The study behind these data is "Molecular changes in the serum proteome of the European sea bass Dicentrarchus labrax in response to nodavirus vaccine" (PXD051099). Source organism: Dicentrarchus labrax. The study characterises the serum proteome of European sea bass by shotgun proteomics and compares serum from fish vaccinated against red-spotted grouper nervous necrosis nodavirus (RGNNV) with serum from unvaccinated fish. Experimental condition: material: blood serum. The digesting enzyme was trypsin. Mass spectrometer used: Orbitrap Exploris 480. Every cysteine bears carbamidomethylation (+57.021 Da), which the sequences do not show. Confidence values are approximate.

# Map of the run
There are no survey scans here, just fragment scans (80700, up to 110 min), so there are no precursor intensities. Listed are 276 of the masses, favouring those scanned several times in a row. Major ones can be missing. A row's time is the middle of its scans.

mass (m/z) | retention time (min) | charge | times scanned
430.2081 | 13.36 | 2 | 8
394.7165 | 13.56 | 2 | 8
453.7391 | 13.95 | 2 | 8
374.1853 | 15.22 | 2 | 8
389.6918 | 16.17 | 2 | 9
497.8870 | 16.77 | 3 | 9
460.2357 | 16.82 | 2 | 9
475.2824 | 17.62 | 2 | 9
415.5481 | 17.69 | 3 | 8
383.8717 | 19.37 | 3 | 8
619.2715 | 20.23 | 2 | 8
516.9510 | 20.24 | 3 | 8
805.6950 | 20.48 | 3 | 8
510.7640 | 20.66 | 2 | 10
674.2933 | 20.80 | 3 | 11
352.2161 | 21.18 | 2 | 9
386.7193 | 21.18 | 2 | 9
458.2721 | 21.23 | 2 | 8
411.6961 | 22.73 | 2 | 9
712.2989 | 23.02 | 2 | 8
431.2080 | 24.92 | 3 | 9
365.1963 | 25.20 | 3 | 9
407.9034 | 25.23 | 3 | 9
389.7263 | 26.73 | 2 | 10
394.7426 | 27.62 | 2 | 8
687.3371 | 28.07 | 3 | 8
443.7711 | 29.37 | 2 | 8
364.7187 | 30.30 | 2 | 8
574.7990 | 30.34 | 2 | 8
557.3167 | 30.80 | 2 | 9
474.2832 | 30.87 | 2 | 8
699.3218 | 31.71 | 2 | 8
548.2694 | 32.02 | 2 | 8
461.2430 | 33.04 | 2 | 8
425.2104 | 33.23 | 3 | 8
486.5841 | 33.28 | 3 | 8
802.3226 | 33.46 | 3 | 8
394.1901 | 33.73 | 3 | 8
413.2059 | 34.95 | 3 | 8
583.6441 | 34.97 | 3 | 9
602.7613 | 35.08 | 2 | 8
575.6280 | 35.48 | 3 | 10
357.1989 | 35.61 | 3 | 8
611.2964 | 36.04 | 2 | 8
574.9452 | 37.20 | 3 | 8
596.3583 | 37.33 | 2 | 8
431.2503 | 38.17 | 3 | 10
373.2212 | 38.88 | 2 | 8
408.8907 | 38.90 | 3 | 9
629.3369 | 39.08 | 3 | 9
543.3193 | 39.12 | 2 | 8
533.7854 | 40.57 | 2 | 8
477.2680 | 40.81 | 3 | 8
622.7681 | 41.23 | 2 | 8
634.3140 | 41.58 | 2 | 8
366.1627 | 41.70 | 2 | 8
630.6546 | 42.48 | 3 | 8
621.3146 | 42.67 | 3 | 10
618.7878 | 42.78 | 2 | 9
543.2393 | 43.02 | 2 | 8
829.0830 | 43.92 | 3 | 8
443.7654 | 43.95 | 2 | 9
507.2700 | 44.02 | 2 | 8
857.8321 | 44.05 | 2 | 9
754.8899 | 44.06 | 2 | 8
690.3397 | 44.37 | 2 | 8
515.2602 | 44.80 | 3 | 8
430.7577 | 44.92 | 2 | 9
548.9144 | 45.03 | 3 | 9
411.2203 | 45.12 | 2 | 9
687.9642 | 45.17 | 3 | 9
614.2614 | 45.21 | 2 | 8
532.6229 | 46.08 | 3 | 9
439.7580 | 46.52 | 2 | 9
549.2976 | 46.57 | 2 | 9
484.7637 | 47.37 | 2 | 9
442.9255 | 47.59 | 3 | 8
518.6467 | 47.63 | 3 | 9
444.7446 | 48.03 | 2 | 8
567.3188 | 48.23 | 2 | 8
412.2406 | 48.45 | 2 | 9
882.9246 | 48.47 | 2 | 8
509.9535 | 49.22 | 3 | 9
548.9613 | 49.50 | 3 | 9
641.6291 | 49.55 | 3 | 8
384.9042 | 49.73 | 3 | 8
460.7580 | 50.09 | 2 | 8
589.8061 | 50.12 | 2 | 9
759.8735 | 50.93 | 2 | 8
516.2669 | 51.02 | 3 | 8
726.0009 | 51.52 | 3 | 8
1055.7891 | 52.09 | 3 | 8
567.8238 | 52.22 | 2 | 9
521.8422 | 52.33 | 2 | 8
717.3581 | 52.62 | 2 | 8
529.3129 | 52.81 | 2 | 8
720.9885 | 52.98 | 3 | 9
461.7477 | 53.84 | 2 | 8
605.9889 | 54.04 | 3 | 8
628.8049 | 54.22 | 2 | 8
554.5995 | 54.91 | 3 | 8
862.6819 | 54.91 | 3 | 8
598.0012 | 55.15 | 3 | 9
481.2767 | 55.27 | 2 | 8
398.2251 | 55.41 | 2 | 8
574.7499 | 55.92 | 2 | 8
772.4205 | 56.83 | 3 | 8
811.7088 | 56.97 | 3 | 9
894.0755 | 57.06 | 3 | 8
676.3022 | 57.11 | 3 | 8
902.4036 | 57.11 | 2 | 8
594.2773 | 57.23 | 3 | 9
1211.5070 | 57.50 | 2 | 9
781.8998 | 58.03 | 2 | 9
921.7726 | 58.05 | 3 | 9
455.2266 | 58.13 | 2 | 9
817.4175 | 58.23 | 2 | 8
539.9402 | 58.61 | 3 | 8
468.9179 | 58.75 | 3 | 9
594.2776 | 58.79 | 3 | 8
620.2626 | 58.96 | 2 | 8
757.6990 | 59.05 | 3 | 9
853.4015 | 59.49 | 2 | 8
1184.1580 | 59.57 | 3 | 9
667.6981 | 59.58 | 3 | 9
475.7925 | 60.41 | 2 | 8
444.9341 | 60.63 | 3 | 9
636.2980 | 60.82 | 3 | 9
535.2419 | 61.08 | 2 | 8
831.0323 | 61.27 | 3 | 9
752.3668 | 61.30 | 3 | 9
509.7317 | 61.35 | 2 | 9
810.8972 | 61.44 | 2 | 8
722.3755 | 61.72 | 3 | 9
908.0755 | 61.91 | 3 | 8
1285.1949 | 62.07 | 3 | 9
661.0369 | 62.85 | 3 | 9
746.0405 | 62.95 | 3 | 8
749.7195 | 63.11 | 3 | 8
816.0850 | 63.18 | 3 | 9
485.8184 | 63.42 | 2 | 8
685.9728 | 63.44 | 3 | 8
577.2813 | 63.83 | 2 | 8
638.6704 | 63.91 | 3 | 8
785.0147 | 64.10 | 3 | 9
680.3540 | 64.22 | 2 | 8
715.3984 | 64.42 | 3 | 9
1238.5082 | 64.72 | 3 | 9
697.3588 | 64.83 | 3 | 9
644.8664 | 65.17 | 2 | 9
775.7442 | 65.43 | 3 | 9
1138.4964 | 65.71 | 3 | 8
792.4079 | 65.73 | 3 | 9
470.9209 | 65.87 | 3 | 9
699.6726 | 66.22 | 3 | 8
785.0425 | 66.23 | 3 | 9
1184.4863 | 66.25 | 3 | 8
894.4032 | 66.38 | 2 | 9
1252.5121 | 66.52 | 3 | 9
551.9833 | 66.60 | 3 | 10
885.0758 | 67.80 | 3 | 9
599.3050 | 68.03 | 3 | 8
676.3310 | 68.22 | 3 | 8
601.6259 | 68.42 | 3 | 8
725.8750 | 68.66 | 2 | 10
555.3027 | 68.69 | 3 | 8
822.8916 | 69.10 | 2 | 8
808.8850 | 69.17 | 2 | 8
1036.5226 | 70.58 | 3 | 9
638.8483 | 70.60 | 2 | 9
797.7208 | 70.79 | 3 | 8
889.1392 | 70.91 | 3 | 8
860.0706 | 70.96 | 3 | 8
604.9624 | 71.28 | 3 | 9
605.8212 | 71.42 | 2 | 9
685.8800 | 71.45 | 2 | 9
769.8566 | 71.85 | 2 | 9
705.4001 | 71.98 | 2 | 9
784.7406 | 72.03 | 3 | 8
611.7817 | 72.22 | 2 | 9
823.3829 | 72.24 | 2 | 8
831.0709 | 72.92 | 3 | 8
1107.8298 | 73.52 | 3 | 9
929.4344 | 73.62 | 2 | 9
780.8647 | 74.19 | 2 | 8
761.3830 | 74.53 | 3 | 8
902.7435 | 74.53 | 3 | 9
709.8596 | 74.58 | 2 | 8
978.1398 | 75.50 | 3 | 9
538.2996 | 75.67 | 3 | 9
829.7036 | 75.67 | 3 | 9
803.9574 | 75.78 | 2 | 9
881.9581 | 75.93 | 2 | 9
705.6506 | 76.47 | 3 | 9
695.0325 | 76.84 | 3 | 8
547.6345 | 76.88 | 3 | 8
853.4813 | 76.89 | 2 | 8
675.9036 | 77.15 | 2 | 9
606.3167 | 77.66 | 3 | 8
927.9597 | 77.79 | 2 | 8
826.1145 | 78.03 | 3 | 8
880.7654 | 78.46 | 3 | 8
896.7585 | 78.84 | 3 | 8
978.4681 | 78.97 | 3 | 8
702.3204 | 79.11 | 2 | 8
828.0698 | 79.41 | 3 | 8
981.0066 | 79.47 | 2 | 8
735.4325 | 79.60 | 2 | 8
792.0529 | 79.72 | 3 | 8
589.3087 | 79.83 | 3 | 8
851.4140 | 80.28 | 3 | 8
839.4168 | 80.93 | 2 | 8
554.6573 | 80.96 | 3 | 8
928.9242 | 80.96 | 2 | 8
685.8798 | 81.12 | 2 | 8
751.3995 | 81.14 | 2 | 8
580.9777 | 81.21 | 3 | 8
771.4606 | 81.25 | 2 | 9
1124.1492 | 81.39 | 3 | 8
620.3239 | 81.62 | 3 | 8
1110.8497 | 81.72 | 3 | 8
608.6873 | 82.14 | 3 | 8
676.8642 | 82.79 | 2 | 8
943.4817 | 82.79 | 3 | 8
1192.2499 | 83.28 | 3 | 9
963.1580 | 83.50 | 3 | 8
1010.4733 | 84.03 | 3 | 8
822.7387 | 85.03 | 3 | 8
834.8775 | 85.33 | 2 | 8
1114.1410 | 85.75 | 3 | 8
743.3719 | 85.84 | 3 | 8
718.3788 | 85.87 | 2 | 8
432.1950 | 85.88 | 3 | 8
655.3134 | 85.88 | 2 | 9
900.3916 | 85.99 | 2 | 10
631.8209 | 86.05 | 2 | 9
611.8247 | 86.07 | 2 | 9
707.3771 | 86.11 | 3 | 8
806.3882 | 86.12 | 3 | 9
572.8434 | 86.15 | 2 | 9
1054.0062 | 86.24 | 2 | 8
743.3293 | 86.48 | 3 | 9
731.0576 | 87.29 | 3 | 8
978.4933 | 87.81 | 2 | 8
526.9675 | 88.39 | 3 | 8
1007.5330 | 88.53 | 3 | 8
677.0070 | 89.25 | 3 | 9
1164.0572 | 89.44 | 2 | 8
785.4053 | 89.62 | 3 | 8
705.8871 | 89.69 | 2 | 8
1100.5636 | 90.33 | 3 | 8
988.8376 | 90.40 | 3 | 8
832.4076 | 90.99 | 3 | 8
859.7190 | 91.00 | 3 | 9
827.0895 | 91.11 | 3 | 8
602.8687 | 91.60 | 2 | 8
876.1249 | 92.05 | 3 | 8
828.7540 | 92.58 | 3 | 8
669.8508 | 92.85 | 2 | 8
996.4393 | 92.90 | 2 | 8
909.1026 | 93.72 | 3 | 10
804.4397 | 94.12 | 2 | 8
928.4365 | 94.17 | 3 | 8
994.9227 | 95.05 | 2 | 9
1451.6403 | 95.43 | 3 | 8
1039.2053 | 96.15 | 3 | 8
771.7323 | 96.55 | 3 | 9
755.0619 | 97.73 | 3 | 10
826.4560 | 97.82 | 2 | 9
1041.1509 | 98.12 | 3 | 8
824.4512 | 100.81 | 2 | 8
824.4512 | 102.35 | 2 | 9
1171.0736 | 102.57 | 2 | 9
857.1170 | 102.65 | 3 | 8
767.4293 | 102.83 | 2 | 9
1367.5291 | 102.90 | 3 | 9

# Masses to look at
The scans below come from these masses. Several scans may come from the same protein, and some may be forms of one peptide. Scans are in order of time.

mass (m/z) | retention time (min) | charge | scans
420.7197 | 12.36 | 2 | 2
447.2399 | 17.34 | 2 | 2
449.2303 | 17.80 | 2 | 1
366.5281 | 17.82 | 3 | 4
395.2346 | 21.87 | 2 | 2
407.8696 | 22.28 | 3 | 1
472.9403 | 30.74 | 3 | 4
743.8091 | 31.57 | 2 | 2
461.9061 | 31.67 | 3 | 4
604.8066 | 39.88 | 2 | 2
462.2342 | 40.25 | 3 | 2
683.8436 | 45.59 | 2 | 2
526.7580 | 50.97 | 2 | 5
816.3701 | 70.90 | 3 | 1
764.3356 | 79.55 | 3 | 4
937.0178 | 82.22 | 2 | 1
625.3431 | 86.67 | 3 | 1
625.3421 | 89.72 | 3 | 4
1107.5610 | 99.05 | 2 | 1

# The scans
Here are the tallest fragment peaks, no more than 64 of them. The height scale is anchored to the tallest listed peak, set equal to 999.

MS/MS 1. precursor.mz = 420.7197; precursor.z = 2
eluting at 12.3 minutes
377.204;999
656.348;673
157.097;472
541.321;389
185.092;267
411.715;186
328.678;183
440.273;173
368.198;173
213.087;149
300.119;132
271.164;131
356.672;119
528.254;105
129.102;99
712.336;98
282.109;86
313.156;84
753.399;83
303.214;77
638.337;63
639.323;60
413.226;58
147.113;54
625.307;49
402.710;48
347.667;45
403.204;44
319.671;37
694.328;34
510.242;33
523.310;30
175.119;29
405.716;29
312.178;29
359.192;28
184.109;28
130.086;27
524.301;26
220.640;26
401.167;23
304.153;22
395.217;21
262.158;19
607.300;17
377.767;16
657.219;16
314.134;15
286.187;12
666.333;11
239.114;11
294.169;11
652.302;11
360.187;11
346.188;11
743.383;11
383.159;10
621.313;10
Annotation:
147.113,y1 +K
303.214,y2 +R
440.273,y3 +H
541.321,y4 +T
271.164,y4^2
656.348,y5 +D
328.678,y5^2
753.399,y6 +P
377.204,y6^2
185.092,b2 +SP
300.119,b3 +D
401.167,b4 +T
694.328,b6 +HR
347.667,b6^2
129.102,y1-H2O
130.086,y1-NH3
286.187,y2-NH3
523.310,y4-H2O
262.158,y4-H2O^2
638.337,y5-H2O
639.323,y5-NH3
319.671,y5-H2O^2
368.198,y6-H2O^2
282.109,b3-H2O
383.159,b4-H2O
157.097,a2
666.333,a6
411.715,precursor-H2O^2
213.087,internal-PD
239.114,internal-TH
294.169,internal-HR
314.134,internal-PDT
395.217,internal-THR
510.242,internal-DTHR
Top candidate: SPDTHRK
Confidence: almost certain, 99%
Runners-up: none

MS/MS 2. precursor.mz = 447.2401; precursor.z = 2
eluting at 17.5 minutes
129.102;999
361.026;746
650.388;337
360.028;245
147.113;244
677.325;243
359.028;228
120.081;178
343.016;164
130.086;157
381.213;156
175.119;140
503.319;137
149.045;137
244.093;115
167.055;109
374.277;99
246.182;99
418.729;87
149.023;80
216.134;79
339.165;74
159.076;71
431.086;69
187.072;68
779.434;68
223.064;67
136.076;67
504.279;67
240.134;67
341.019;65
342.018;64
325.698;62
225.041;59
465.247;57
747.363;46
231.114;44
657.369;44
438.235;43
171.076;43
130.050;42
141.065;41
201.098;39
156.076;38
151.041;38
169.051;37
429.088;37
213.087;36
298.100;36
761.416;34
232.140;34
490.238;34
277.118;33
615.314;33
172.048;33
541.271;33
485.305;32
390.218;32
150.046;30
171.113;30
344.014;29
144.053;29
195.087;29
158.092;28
Annotation:
147.113,y1 +K
246.182,y2 +V
374.277,y3 +K
503.319,y4 +E
650.388,y5 +F
325.698,y5^2
779.434,y6 +E
390.218,y6^2
418.729,y7^2 +G
244.093,b3 +GGE
747.363,b7
129.102,y1-H2O
130.086,y1-NH3
485.305,y4-H2O
761.416,y6-H2O
381.213,y6-H2O^2
438.235,precursor-H2O^2
504.279,internal-FEKV
120.081,immonium F
Top candidate: GGEFEKVK
Confidence: almost certain, 99%
Runners-up: none

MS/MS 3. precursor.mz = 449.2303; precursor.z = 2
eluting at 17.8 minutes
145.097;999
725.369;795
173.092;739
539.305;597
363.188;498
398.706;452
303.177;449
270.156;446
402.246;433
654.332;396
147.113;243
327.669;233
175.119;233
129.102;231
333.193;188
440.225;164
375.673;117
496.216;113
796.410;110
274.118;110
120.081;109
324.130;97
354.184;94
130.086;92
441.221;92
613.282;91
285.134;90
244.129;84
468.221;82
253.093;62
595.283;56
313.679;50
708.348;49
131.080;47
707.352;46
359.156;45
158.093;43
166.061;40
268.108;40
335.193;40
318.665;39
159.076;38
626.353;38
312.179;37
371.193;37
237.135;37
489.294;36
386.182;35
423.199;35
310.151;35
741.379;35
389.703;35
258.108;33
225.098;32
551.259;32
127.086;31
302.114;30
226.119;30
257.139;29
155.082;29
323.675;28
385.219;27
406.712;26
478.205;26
Annotation:
175.119,y1 +R
303.177,y3 +GA
402.246,y4 +V
539.305,y5 +H
270.156,y5^2
654.332,y6 +D
327.669,y6^2
725.369,y7 +A
363.188,y7^2
796.410,y8 +A
398.706,y8^2
173.092,b2 +TA
244.129,b3 +A
359.156,b4 +D
496.216,b5 +H
595.283,b6 +V
158.093,y1-NH3
385.219,y4-NH3
318.665,y6-H2O^2
707.352,y7-H2O
708.348,y7-NH3
354.184,y7-H2O^2
389.703,y8-H2O^2
155.082,b2-H2O
226.119,b3-H2O
478.205,b5-H2O
145.097,a2
468.221,a5
440.225,precursor-H2O^2
225.098,internal-DH-CO
237.135,internal-HV
253.093,internal-DH
258.108,internal-AAD
324.130,internal-ADH
423.199,internal-ADHV
Top candidate: TAADHVGAR
Confidence: almost certain, 99%
Runners-up: none

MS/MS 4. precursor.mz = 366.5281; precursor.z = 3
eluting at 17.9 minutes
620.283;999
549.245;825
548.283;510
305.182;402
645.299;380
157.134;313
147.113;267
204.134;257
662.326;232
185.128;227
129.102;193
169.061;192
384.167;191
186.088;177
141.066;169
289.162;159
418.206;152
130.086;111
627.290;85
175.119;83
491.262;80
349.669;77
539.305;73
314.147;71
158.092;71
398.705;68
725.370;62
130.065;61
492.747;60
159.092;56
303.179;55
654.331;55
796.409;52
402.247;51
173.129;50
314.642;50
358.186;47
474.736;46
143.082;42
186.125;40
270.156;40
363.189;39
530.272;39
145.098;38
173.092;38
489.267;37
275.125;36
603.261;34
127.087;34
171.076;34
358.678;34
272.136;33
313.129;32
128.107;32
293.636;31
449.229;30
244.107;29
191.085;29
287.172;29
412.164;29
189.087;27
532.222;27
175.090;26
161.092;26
Against scan 3, the neutral mass is about 200.12 Da heavier. Shared peaks include that scan's y4, y5, y5^2, y6, y7, y7^2, y8 and y8^2.
Annotation:
175.119,y1 +R
303.179,y3 +GA
402.247,y4 +V
539.305,y5 +H
270.156,y5^2
654.331,y6 +D
725.370,y7 +A
363.189,y7^2
796.409,y8 +A
398.705,y8^2
449.229,y9^2 +T
492.747,y10^2 +S
158.092,y1-NH3
173.129,a2
Top candidate: LSTAADHVGAR
Confidence: highly likely, 90%
Runners-up: none
Probable second peptide in the scan: ANGWTGK, 2+, precursor 367.19. Ions: y1 147.113, b2 186.088, y2 204.134, y3 305.182, y4 491.262, y5 548.283, y6 662.326

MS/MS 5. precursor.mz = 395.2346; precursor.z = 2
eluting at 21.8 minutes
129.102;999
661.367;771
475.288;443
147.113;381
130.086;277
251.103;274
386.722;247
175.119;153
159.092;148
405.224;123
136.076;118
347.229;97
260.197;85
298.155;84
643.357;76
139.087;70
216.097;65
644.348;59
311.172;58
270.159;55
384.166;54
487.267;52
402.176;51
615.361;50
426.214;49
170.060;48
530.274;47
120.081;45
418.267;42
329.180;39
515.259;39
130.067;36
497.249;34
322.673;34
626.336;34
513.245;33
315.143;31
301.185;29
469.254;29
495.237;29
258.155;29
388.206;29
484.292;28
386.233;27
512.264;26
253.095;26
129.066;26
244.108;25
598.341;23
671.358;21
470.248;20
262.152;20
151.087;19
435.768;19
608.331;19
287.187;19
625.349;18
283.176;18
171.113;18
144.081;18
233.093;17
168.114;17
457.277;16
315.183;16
Annotation:
147.113,y1 +K
260.197,y2 +L
347.229,y3 +S
418.267,y4 +A
475.288,y5 +G
661.367,y6 +W
315.183,b2 +KW
530.274,b5 +GAS
643.357,b6 +L
129.102,y1-H2O
130.086,y1-NH3
457.277,y5-H2O
322.673,y6-NH3^2
298.155,b2-NH3
426.214,b4-NH3
512.264,b5-H2O
513.245,b5-NH3
625.349,b6-H2O
626.336,b6-NH3
287.187,a2
615.361,a6
386.233,precursor-H2O^2
386.722,precursor-NH3^2
129.066,internal-GA
216.097,internal-GAS
244.108,internal-WG
315.143,internal-WGA
329.180,internal-GASL
402.176,internal-WGAS
159.092,immonium W
Top candidate: KWGASLK
Confidence: almost certain, 99%
Runners-up: none

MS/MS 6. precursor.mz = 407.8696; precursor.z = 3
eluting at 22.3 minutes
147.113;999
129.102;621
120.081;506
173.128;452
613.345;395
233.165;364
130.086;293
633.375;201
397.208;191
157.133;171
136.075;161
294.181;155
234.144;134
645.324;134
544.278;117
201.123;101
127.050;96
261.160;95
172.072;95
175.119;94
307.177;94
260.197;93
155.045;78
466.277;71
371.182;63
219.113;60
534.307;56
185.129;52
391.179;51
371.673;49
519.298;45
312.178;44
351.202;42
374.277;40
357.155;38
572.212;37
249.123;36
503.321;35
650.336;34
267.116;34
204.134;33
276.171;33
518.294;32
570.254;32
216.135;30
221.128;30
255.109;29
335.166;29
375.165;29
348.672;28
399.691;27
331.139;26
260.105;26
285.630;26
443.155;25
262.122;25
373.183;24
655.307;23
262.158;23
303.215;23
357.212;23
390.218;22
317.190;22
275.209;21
Annotation: none
Top candidate: no peptide assigned

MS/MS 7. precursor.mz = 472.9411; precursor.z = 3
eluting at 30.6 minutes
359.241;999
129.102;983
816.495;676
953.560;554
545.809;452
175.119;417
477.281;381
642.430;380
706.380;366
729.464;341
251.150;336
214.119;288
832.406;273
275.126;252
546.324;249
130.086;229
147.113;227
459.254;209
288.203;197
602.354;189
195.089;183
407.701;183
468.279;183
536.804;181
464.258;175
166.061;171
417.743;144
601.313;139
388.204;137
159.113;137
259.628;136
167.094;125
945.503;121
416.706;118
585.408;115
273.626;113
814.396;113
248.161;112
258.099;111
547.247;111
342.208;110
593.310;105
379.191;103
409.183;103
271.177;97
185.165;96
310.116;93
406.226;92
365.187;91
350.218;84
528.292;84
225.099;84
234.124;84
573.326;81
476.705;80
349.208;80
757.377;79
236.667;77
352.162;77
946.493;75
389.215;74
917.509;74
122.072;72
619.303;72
Annotation:
175.119,y1 +R
288.203,y2 +I
359.241,y3 +A
236.667,y4^2 +L
585.408,y5 +L
642.430,y6 +G
729.464,y7 +S
816.495,y8 +S
953.560,y9 +H
477.281,y9^2
545.809,y10^2 +H
602.354,y11^2 +I
214.119,b3 +GGV
464.258,b5 +IH
832.406,b9
416.706,b9^2
271.177,y2-NH3
468.279,y9-H2O^2
536.804,y10-H2O^2
757.377,b8-H2O
379.191,b8-H2O^2
814.396,b9-H2O
407.701,b9-H2O^2
225.099,internal-HS
251.150,internal-IH
275.126,internal-HH
350.218,internal-VIH
Top candidate: GGVIHHSSGLLAIR
Confidence: almost certain, 99%
Runners-up: none

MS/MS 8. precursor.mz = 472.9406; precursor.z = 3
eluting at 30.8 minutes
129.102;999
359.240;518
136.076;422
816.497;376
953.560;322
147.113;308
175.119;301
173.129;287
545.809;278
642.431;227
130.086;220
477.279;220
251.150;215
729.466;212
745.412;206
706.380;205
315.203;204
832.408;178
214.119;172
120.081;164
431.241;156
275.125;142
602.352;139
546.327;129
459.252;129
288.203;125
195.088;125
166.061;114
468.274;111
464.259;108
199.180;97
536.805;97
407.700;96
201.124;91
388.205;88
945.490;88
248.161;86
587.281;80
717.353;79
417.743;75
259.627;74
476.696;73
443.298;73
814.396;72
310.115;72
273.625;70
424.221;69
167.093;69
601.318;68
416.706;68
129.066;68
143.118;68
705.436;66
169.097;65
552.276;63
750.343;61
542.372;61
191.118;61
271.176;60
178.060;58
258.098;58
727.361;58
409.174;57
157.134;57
Same precursor as scan 7 and at about the same time. The peaks in common include scan 7's y3, y6, y7, y8, y9, y9^2, y10^2 and y11^2.
Annotation:
175.119,y1 +R
288.203,y2 +I
359.240,y3 +A
642.431,y6 +GLL
729.466,y7 +S
816.497,y8 +S
953.560,y9 +H
477.279,y9^2
545.809,y10^2 +H
602.352,y11^2 +I
214.119,b3 +GGV
464.259,b5 +IH
601.318,b6 +H
832.408,b9 +SSG
416.706,b9^2
945.490,b10 +L
271.176,y2-NH3
468.274,y9-H2O^2
536.805,y10-H2O^2
814.396,b9-H2O
407.700,b9-H2O^2
Top candidate: GGVIHHSSGLLAIR
Confidence: almost certain, 99%
Runners-up: none

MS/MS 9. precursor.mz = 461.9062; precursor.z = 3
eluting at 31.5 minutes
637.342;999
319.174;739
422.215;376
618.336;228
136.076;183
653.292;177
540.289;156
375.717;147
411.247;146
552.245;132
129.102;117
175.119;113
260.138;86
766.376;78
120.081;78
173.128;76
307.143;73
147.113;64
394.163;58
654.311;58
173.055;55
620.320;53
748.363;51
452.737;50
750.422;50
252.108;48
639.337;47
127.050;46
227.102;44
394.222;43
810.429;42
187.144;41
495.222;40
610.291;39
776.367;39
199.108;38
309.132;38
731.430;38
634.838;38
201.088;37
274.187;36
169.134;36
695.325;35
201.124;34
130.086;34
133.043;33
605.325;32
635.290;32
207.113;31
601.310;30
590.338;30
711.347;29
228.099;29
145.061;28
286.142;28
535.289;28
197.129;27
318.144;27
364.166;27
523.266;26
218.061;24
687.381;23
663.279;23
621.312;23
Annotation:
147.113,y1 +K
307.143,y2 +C
495.222,y4 +TS
552.245,y5 +G
653.292,y6 +T
766.376,y7 +L
252.108,b2 +HN
309.132,b3 +G
422.215,b4 +I
260.138,b5^2 +P
618.336,b6 +V
731.430,b7 +L
129.102,y1-H2O
130.086,y1-NH3
635.290,y6-H2O
318.144,y6-H2O^2
748.363,y7-H2O
601.310,b6-NH3
610.291,b12-H2O^2
394.222,a4
590.338,a6
133.043,immonium C(cam)
Top candidate: HNGIPVLTGTSCK
Confidence: almost certain, 99%
Runners-up: none

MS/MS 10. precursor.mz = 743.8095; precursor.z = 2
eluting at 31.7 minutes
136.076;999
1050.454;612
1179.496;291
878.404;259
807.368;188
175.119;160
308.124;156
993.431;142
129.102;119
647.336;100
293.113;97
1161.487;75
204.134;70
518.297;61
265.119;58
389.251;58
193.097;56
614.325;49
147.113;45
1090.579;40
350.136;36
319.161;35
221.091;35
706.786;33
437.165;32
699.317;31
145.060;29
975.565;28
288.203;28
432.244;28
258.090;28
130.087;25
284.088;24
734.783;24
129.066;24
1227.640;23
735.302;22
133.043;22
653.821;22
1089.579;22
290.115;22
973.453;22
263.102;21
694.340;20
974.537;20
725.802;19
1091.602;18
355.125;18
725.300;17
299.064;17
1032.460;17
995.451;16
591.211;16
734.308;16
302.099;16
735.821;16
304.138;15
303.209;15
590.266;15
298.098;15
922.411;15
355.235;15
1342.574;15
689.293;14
Annotation:
175.119,y1 +R
288.203,y2 +L
389.251,y3 +T
518.297,y4 +E
647.336,y5 +E
807.368,y6 +C
878.404,y7 +A
993.431,y8 +D
1050.454,y9 +G
1179.496,y10 +E
145.060,b2 +SG
308.124,b3 +Y
437.165,b4 +E
1161.487,y10-H2O
290.115,b3-H2O
591.211,b6-H2O
735.302,precursor-NH3^2
193.097,internal-GY-CO
221.091,internal-GY
265.119,internal-YE-CO
284.088,internal-EGD-H2O
293.113,internal-YE
302.099,internal-EGD
350.136,internal-GYE
133.043,immonium C(cam)
136.076,immonium Y
Top candidate: SGYEGDACEETLR
Confidence: almost certain, 99%
Runners-up: none

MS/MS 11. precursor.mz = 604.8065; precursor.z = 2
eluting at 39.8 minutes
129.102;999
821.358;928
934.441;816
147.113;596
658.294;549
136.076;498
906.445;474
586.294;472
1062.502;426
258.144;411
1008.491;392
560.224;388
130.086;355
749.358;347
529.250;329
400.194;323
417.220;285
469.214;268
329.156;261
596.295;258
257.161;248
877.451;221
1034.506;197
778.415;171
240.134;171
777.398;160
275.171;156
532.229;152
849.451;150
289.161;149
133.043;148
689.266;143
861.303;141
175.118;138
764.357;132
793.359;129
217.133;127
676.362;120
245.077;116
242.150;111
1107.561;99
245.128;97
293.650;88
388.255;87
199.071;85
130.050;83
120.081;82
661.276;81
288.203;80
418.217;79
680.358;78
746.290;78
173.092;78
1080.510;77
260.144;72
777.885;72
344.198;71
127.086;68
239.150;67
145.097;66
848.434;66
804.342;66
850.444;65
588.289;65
Annotation:
147.113,y1 +K
275.171,y2 +Q
388.255,y3 +L
680.358,y5 +EY
529.250,b4
658.294,b5 +E
821.358,b6 +Y
934.441,b7 +L
1062.502,b8 +Q
129.102,y1-H2O
130.086,y1-NH3
257.161,y2-H2O
258.144,y2-NH3
793.359,a6
906.445,a7
1034.506,a8
596.295,precursor-NH3^2
242.150,internal-LQ
245.077,internal-DE
136.076,immonium Y
Top candidate: RAWDEYLQK
Confidence: almost certain, 99%
Runners-up: none

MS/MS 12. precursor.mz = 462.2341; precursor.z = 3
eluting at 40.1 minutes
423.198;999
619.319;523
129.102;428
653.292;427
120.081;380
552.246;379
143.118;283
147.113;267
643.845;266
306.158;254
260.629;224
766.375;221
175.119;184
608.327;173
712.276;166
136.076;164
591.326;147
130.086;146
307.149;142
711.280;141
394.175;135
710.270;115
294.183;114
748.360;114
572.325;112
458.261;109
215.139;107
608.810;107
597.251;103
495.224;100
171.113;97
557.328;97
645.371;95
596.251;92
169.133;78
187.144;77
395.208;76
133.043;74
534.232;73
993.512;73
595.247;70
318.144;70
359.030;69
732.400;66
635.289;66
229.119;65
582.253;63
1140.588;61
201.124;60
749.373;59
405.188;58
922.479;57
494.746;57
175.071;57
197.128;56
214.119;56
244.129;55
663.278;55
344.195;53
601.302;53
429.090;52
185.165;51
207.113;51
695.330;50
Compared with scan 9, this peptide measures about 0.98 Da heavier. Shared peaks include scan 9's y1, y4, y5, y6 and y7. Moved by the same mass, divided by the ion's charge: scan 9's b4 to 423.198, b5^2 to 260.629, b6 to 619.319, b7 to 732.400.
Annotation:
147.113,y1 +K
394.175,y3 +SC
495.224,y4 +T
552.246,y5 +G
653.292,y6 +T
766.375,y7 +L
423.198,b4
260.629,b5^2 +P
619.319,b6 +V
732.400,b7 +L
129.102,y1-H2O
130.086,y1-NH3
534.232,y5-H2O
318.144,y6-H2O^2
748.360,y7-H2O
405.188,b4-H2O
591.326,a6
143.118,internal-GI-CO
169.133,internal-PV-CO
171.113,internal-GI
187.144,internal-LT-CO
197.128,internal-PV
215.139,internal-LT
133.043,immonium C(cam)
Top candidate: HN[+0.9840]GIPVLTGTSCK
Confidence: highly likely, 95%
Runners-up: none

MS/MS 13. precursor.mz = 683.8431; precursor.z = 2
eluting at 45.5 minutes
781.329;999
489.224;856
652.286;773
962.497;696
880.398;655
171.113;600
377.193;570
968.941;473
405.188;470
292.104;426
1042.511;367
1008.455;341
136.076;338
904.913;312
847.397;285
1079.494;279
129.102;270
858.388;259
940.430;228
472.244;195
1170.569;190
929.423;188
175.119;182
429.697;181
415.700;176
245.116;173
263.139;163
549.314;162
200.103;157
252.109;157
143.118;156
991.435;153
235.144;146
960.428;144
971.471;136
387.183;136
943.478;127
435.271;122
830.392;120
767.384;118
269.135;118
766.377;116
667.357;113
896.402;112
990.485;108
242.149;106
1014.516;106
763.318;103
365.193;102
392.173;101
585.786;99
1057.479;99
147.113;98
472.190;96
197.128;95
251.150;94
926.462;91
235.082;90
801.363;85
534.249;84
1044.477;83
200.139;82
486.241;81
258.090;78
Annotation: none
Top candidate: no reliable match

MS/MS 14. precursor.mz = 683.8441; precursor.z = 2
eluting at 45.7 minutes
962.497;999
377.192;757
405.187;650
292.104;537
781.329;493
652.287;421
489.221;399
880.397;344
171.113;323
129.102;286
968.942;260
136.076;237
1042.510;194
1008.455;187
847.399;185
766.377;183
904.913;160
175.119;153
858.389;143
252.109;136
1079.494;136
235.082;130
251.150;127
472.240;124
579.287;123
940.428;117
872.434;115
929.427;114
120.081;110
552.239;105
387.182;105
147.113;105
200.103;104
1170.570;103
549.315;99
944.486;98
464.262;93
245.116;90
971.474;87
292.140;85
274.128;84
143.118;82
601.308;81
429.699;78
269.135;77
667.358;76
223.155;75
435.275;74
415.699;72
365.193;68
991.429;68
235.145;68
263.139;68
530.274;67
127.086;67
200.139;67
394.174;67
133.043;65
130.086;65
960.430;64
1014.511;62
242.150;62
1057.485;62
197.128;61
Annotation:
147.113,y1 +K
394.174,y3 +SC
552.239,y5 +GT
766.377,y7 +LT
962.497,y9 +PV
235.082,b2 +HN[-17.0265]
292.104,b3 +G
405.187,b4 +I
601.308,b6 +PV
129.102,y1-H2O
130.086,y1-NH3
944.486,y9-H2O
377.192,a4
133.043,immonium C(cam)
Top candidate: HN[-17.0265]GIPVLTGTSCK
Confidence: about even, 50%
Runners-up: none

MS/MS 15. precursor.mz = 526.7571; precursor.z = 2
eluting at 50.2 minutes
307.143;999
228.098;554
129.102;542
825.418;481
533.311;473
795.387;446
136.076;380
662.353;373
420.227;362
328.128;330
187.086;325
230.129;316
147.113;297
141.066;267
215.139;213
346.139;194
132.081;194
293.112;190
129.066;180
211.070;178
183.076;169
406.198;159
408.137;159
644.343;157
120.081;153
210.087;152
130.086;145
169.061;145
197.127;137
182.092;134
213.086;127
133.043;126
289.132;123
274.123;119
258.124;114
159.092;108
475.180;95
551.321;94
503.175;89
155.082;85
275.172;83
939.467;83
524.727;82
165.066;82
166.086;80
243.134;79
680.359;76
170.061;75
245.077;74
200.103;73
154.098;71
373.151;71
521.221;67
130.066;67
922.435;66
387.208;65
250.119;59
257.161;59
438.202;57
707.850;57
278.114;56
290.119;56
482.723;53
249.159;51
Against scan 11, the neutral mass is about 156.10 Da lighter. Shared peaks include that scan's y1, y2 and y5. Shifted by that mass: that scan's b4 to 373.151 (b3 here).
Annotation:
147.113,y1 +K
275.172,y2 +Q
551.321,y4 +YL
680.359,y5 +E
795.387,y6 +D
258.124,b2 +AW
373.151,b3 +D
129.102,y1-H2O
130.086,y1-NH3
257.161,y2-H2O
533.311,y4-H2O
662.353,y5-H2O
482.723,y7-NH3^2
230.129,a2
406.198,internal-EYL
408.137,internal-DEY
521.221,internal-DEYL
136.076,immonium Y
159.092,immonium W
Top candidate: AWDEYLQK
Confidence: almost certain, 99%
Runners-up: none

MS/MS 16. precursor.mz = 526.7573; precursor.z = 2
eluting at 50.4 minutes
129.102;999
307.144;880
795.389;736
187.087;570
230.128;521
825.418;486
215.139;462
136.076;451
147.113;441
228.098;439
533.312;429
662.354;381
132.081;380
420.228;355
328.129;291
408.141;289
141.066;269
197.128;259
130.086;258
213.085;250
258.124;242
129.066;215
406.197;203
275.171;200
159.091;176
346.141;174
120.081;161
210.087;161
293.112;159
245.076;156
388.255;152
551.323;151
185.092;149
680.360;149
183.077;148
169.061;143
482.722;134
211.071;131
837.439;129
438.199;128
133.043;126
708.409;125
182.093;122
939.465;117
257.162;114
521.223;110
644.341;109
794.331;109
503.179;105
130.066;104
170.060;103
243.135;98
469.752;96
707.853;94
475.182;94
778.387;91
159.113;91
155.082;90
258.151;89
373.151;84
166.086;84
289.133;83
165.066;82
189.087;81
Same precursor as scan 15 and at about the same time. The peaks in common include scan 15's b2, b3, y1, y2, y4, y5 and y6.
Annotation:
147.113,y1 +K
275.171,y2 +Q
388.255,y3 +L
551.323,y4 +Y
680.360,y5 +E
795.389,y6 +D
258.124,b2 +AW
373.151,b3 +D
129.102,y1-H2O
130.086,y1-NH3
257.162,y2-H2O
533.312,y4-H2O
662.354,y5-H2O
482.722,y7-NH3^2
230.128,a2
406.197,internal-EYL
408.141,internal-DEY
521.223,internal-DEYL
136.076,immonium Y
159.091,immonium W
Top candidate: AWDEYLQK
Confidence: almost certain, 99%
Runners-up: none

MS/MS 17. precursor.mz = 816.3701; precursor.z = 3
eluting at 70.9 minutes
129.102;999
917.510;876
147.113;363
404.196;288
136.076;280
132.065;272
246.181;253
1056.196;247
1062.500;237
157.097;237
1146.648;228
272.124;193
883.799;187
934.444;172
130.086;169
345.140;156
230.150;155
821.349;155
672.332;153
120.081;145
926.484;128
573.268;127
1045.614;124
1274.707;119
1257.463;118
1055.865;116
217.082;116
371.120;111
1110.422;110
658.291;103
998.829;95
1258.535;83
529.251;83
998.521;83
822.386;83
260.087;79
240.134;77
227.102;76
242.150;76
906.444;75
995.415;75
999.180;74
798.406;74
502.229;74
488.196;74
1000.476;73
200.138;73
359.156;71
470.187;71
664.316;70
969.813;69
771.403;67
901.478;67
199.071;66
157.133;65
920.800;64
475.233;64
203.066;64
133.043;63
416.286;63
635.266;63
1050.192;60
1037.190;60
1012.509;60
Against scan 11, the neutral mass is about 1238.49 Da heavier. The peaks in common include that scan's b4, b5, b6, b7, b8 and y1.
Annotation:
147.113,y1 +K
404.196,y3 +PC
475.233,y4 +A
635.266,y5 +C
995.415,y8 +SCI
1110.422,y9 +D
529.251,b4
658.291,b5 +E
821.349,b6 +Y
934.444,b7 +L
1062.500,b8 +Q
129.102,y1-H2O
130.086,y1-NH3
906.444,a7
120.081,immonium F
133.043,immonium C(cam)
136.076,immonium Y
Top candidate: RAWDEYLQKFDSCICAPCK
Confidence: almost certain, 99%
Runners-up: none

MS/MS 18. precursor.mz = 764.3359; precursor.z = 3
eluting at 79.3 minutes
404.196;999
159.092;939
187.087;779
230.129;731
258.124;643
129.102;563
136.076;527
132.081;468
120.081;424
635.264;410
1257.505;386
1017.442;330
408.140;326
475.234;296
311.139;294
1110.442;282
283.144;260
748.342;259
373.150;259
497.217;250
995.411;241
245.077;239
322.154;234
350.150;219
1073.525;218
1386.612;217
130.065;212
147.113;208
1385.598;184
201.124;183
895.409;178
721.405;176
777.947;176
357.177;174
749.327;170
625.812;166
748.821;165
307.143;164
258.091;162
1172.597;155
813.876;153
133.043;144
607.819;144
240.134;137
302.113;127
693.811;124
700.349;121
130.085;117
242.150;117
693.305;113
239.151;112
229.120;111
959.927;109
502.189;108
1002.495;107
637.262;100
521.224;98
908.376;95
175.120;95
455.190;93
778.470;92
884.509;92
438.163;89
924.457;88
Relative to scan 17, this peptide measures about 156.10 Da lighter. Recurring here: scan 17's y1, y3, y4, y5, y8 and y9. Moved by the same mass: that scan's b4 to 373.150 (b3 here), b5 to 502.189 (b4 here).
Annotation:
147.113,y1 +K
307.143,y2 +C
404.196,y3 +P
475.234,y4 +A
635.264,y5 +C
748.342,y6 +I
908.376,y7 +C
995.411,y8 +S
1110.442,y9 +D
1257.505,y10 +F
1385.598,y11 +K
693.305,y11^2
813.876,y13^2 +LQ
895.409,y14^2 +Y
959.927,y15^2 +E
1017.442,y16^2 +D
258.124,b2 +AW
373.150,b3 +D
502.189,b4 +E
129.102,y1-H2O
130.085,y1-NH3
748.821,y12-NH3^2
230.129,a2
242.150,internal-LQ
245.077,internal-DE
258.091,internal-PC
302.113,internal-WD
408.140,internal-DEY
521.224,internal-DEYL
120.081,immonium F
133.043,immonium C(cam)
136.076,immonium Y
159.092,immonium W
693.811,y11^2 isotope
749.327,y12-NH3^2 isotope
1386.612,y11 isotope
Top candidate: AWDEYLQKFDSCICAPCK
Confidence: almost certain, 99%
Runners-up: none
Probable second peptide in the scan: DLQVADEFLDHVK, 2+, precursor 764.89. Ions: b2 229.120, b3 357.177, y8 1002.495, y9 1073.525, y10 1172.597

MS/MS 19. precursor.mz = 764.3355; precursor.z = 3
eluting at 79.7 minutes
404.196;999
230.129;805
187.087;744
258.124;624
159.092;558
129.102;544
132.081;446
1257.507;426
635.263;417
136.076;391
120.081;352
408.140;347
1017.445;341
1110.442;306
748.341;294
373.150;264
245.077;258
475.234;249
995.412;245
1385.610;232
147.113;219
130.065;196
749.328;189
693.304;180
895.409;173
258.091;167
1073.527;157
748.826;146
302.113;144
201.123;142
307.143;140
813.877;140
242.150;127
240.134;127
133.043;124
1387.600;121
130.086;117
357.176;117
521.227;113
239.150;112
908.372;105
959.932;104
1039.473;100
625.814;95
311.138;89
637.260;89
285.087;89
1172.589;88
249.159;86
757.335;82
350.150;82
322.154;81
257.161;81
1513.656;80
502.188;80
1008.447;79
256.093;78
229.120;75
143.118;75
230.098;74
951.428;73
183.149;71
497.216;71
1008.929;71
Same precursor as scan 18 and at about the same time. The peaks in common include that scan's y9, y10, y11, y11^2, y13^2, y14^2, y15^2 and y16^2.
Annotation:
147.113,y1 +K
307.143,y2 +C
404.196,y3 +P
475.234,y4 +A
635.263,y5 +C
748.341,y6 +I
908.372,y7 +C
995.412,y8 +S
1110.442,y9 +D
1257.507,y10 +F
1385.610,y11 +K
693.304,y11^2
1513.656,y12 +Q
757.335,y12^2
813.877,y13^2 +L
895.409,y14^2 +Y
959.932,y15^2 +E
1017.445,y16^2 +D
258.124,b2 +AW
373.150,b3 +D
502.188,b4 +E
129.102,y1-H2O
130.086,y1-NH3
748.826,y12-NH3^2
1008.447,y16-H2O^2
1008.929,y16-NH3^2
230.129,a2
230.098,internal-PC-CO
242.150,internal-LQ
245.077,internal-DE
257.161,internal-QK
258.091,internal-PC
302.113,internal-WD
408.140,internal-DEY
521.227,internal-DEYL
120.081,immonium F
133.043,immonium C(cam)
136.076,immonium Y
159.092,immonium W
749.328,y12-NH3^2 isotope
Top candidate: AWDEYLQKFDSCICAPCK
Confidence: almost certain, 99%
Runners-up: none

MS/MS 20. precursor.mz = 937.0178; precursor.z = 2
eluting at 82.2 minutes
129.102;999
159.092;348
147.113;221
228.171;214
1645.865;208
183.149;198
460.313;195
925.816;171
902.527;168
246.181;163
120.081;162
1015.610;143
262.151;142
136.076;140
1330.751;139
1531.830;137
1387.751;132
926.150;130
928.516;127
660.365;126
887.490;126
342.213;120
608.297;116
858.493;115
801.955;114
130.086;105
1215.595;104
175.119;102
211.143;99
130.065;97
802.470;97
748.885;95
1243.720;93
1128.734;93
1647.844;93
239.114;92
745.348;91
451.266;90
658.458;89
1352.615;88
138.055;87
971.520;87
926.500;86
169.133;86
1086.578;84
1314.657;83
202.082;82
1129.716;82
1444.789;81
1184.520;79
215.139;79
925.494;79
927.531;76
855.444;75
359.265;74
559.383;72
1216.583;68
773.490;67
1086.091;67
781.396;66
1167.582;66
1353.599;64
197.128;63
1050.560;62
Annotation:
147.113,y1 +K
246.181,y2 +V
359.265,y3 +L
460.313,y4 +T
559.383,y5 +V
658.458,y6 +V
773.490,y7 +D
902.527,y8 +E
1015.610,y9 +I
1243.720,y11 +DL
1330.751,y12 +S
1444.789,y13 +N
1531.830,y14 +S
1645.865,y15 +N
887.490,y16^2 +K
228.171,b2 +VK
342.213,b3 +N
745.348,b7
971.520,b9 +LI
1215.595,b11 +ED
608.297,b11^2
1314.657,b12 +V
129.102,y1-H2O
130.086,y1-NH3
211.143,b2-NH3
748.885,b14-H2O^2
855.444,b16-NH3^2
928.516,precursor-NH3^2
197.128,internal-TL-H2O
202.082,internal-NS
215.139,internal-TL
Top candidate: VKNSNSDLIEDVVTLVK
Confidence: almost certain, 99%
Runners-up: none

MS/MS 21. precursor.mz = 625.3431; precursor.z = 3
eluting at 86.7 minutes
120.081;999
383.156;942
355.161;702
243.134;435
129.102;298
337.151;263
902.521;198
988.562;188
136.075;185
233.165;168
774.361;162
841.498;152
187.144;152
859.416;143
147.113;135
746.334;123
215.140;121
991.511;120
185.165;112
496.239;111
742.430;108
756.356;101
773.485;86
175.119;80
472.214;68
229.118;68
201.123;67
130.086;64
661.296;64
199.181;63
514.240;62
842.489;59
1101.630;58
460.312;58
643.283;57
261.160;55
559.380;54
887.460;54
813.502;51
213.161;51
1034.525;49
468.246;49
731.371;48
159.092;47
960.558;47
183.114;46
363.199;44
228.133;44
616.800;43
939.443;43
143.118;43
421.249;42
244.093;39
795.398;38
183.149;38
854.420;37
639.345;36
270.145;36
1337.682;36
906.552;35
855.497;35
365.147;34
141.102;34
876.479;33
Annotation:
147.113,y1 +K
460.312,y4 +TLV
559.380,y5 +V
773.485,y7 +DV
902.521,y8 +E
746.334,b7
859.416,b8 +L
129.102,y1-H2O
130.086,y1-NH3
Top candidate: VKNSN[+0.9840]SDLIEDVVTLVK
Confidence: about even, 45%
Runners-up: VKN[+0.9840]SNSDLIEDVVTLVK [about even, 40%]
The fragments leave the site open.

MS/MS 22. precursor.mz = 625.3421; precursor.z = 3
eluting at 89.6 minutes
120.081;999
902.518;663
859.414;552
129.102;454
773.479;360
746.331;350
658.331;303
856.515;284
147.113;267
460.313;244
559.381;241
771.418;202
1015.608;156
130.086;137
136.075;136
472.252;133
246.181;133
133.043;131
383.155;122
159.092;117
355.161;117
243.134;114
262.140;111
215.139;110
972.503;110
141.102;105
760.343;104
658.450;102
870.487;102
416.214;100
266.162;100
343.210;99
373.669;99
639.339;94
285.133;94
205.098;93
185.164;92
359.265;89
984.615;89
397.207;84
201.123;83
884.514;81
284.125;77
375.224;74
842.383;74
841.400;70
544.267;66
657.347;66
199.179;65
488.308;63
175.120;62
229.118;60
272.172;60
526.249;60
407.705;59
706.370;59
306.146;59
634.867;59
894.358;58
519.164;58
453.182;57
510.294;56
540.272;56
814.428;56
Compared with scan 20, the neutral mass is about 0.98 Da heavier. Recurring here: scan 20's y2, y3, y4, y5, y6, y7, y8 and y9. Shifted by that mass: that scan's b7 to 746.331, b9 to 972.503.
Annotation:
147.113,y1 +K
246.181,y2 +V
359.265,y3 +L
460.313,y4 +T
559.381,y5 +V
658.450,y6 +V
773.479,y7 +D
902.518,y8 +E
1015.608,y9 +I
544.267,b5
746.331,b7 +SD
373.669,b7^2
859.414,b8 +L
972.503,b9 +I
129.102,y1-H2O
130.086,y1-NH3
884.514,y8-H2O
841.400,b8-H2O
842.383,b8-NH3
201.123,internal-VT
215.139,internal-TL
229.118,internal-DL
243.134,internal-IE
Top candidate: VKN[+0.9840]SNSDLIEDVVTLVK
Confidence: about even, 50%
Runners-up: VKNSN[+0.9840]SDLIEDVVTLVK [about even, 45%]
The fragments leave the site open.

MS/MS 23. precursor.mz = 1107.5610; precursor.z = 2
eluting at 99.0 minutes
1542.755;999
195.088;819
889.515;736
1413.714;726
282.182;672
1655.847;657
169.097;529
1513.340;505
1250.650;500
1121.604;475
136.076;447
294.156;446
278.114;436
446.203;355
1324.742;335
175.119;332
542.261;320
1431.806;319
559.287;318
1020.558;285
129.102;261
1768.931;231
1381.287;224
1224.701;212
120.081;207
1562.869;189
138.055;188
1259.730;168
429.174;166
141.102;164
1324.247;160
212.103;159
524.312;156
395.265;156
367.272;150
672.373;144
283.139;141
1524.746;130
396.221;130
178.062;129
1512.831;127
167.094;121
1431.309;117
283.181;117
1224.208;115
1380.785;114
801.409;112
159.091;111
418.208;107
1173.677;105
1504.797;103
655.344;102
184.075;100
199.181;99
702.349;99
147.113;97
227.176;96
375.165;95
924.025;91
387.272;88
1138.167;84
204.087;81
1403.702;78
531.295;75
Annotation:
175.119,y1 +R
387.272,y3 +LV
889.515,y7
1020.558,y8 +M
1121.604,y9 +T
1250.650,y10 +E
1413.714,y11 +Y
1542.755,y12 +E
1655.847,y13 +I
1768.931,y14 +L
278.114,b2 +YN
375.165,b3 +P
446.203,b4 +A
559.287,b5 +L
672.373,b6 +I
801.409,b7 +E
1524.746,y12-H2O
429.174,b4-NH3
542.261,b5-NH3
655.344,b6-NH3
418.208,a4
531.295,a5
141.102,internal-PA-CO
169.097,internal-PA
199.181,internal-LI-CO
212.103,internal-NP
227.176,internal-LI
282.182,internal-PAL
283.139,internal-NPA
395.265,internal-PALI
524.312,internal-PALIE
136.076,immonium Y
Top candidate: YNPALIEYETMPIYELVR
Confidence: almost certain, 99%
Runners-up: none

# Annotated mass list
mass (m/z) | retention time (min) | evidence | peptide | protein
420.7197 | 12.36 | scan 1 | SPDTHRK | MACPF domain-containing protein (A0A8C4EN75)
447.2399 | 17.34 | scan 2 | GGEFEKVK | MACPF domain-containing protein (A0A8C4EN75)
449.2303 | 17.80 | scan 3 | TAADHVGAR | MACPF domain-containing protein (A0A8C4EN75)
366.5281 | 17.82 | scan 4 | LSTAADHVGAR | MACPF domain-containing protein (A0A8C4EN75)
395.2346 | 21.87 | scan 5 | KWGASLK | MACPF domain-containing protein (A0A8C4EN75)
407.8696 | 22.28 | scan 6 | unknown | -
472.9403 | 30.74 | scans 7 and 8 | GGVIHHSSGLLAIR | MACPF domain-containing protein (A0A8C4EN75)
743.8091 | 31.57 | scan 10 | SGYEGDACEETLR | MACPF domain-containing protein (A0A8C4EN75)
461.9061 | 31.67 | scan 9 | HNGIPVLTGTSCK | MACPF domain-containing protein (A0A8C4EN75)
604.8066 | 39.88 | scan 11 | RAWDEYLQK | MACPF domain-containing protein (A0A8C4EN75)
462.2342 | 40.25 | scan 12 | HN[+0.9840]GIPVLTGTSCK | MACPF domain-containing protein (A0A8C4EN75)
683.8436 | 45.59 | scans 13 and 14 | HN[-17.0265]GIPVLTGTSCK (only a guess) | MACPF domain-containing protein (A0A8C4EN75), if the peptide is right
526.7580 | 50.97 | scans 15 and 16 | AWDEYLQK | MACPF domain-containing protein (A0A8C4EN75)
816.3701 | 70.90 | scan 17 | RAWDEYLQKFDSCICAPCK | MACPF domain-containing protein (A0A8C4EN75)
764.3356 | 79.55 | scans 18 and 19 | AWDEYLQKFDSCICAPCK | MACPF domain-containing protein (A0A8C4EN75)
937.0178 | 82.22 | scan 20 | VKNSNSDLIEDVVTLVK | MACPF domain-containing protein (A0A8C4EN75)
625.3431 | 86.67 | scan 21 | VKNSN[+0.9840]SDLIEDVVTLVK (site uncertain) | MACPF domain-containing protein (A0A8C4EN75)
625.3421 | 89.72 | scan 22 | VKN[+0.9840]SNSDLIEDVVTLVK (site uncertain) | MACPF domain-containing protein (A0A8C4EN75)
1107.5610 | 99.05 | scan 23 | YNPALIEYETMPIYELVR | MACPF domain-containing protein (A0A8C4EN75)

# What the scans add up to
- Scans 1, 2, 3, 4, 5, 7, 8, 9, 10, 11, 12, 15, 16, 17, 18, 19, 20, 21, 22 and 23: 14 peptides of MACPF domain-containing protein (A0A8C4EN75). These scans cover residues 361-439, 445-476 and 481-493 of its 544 residues. Scan 14 may belong here too.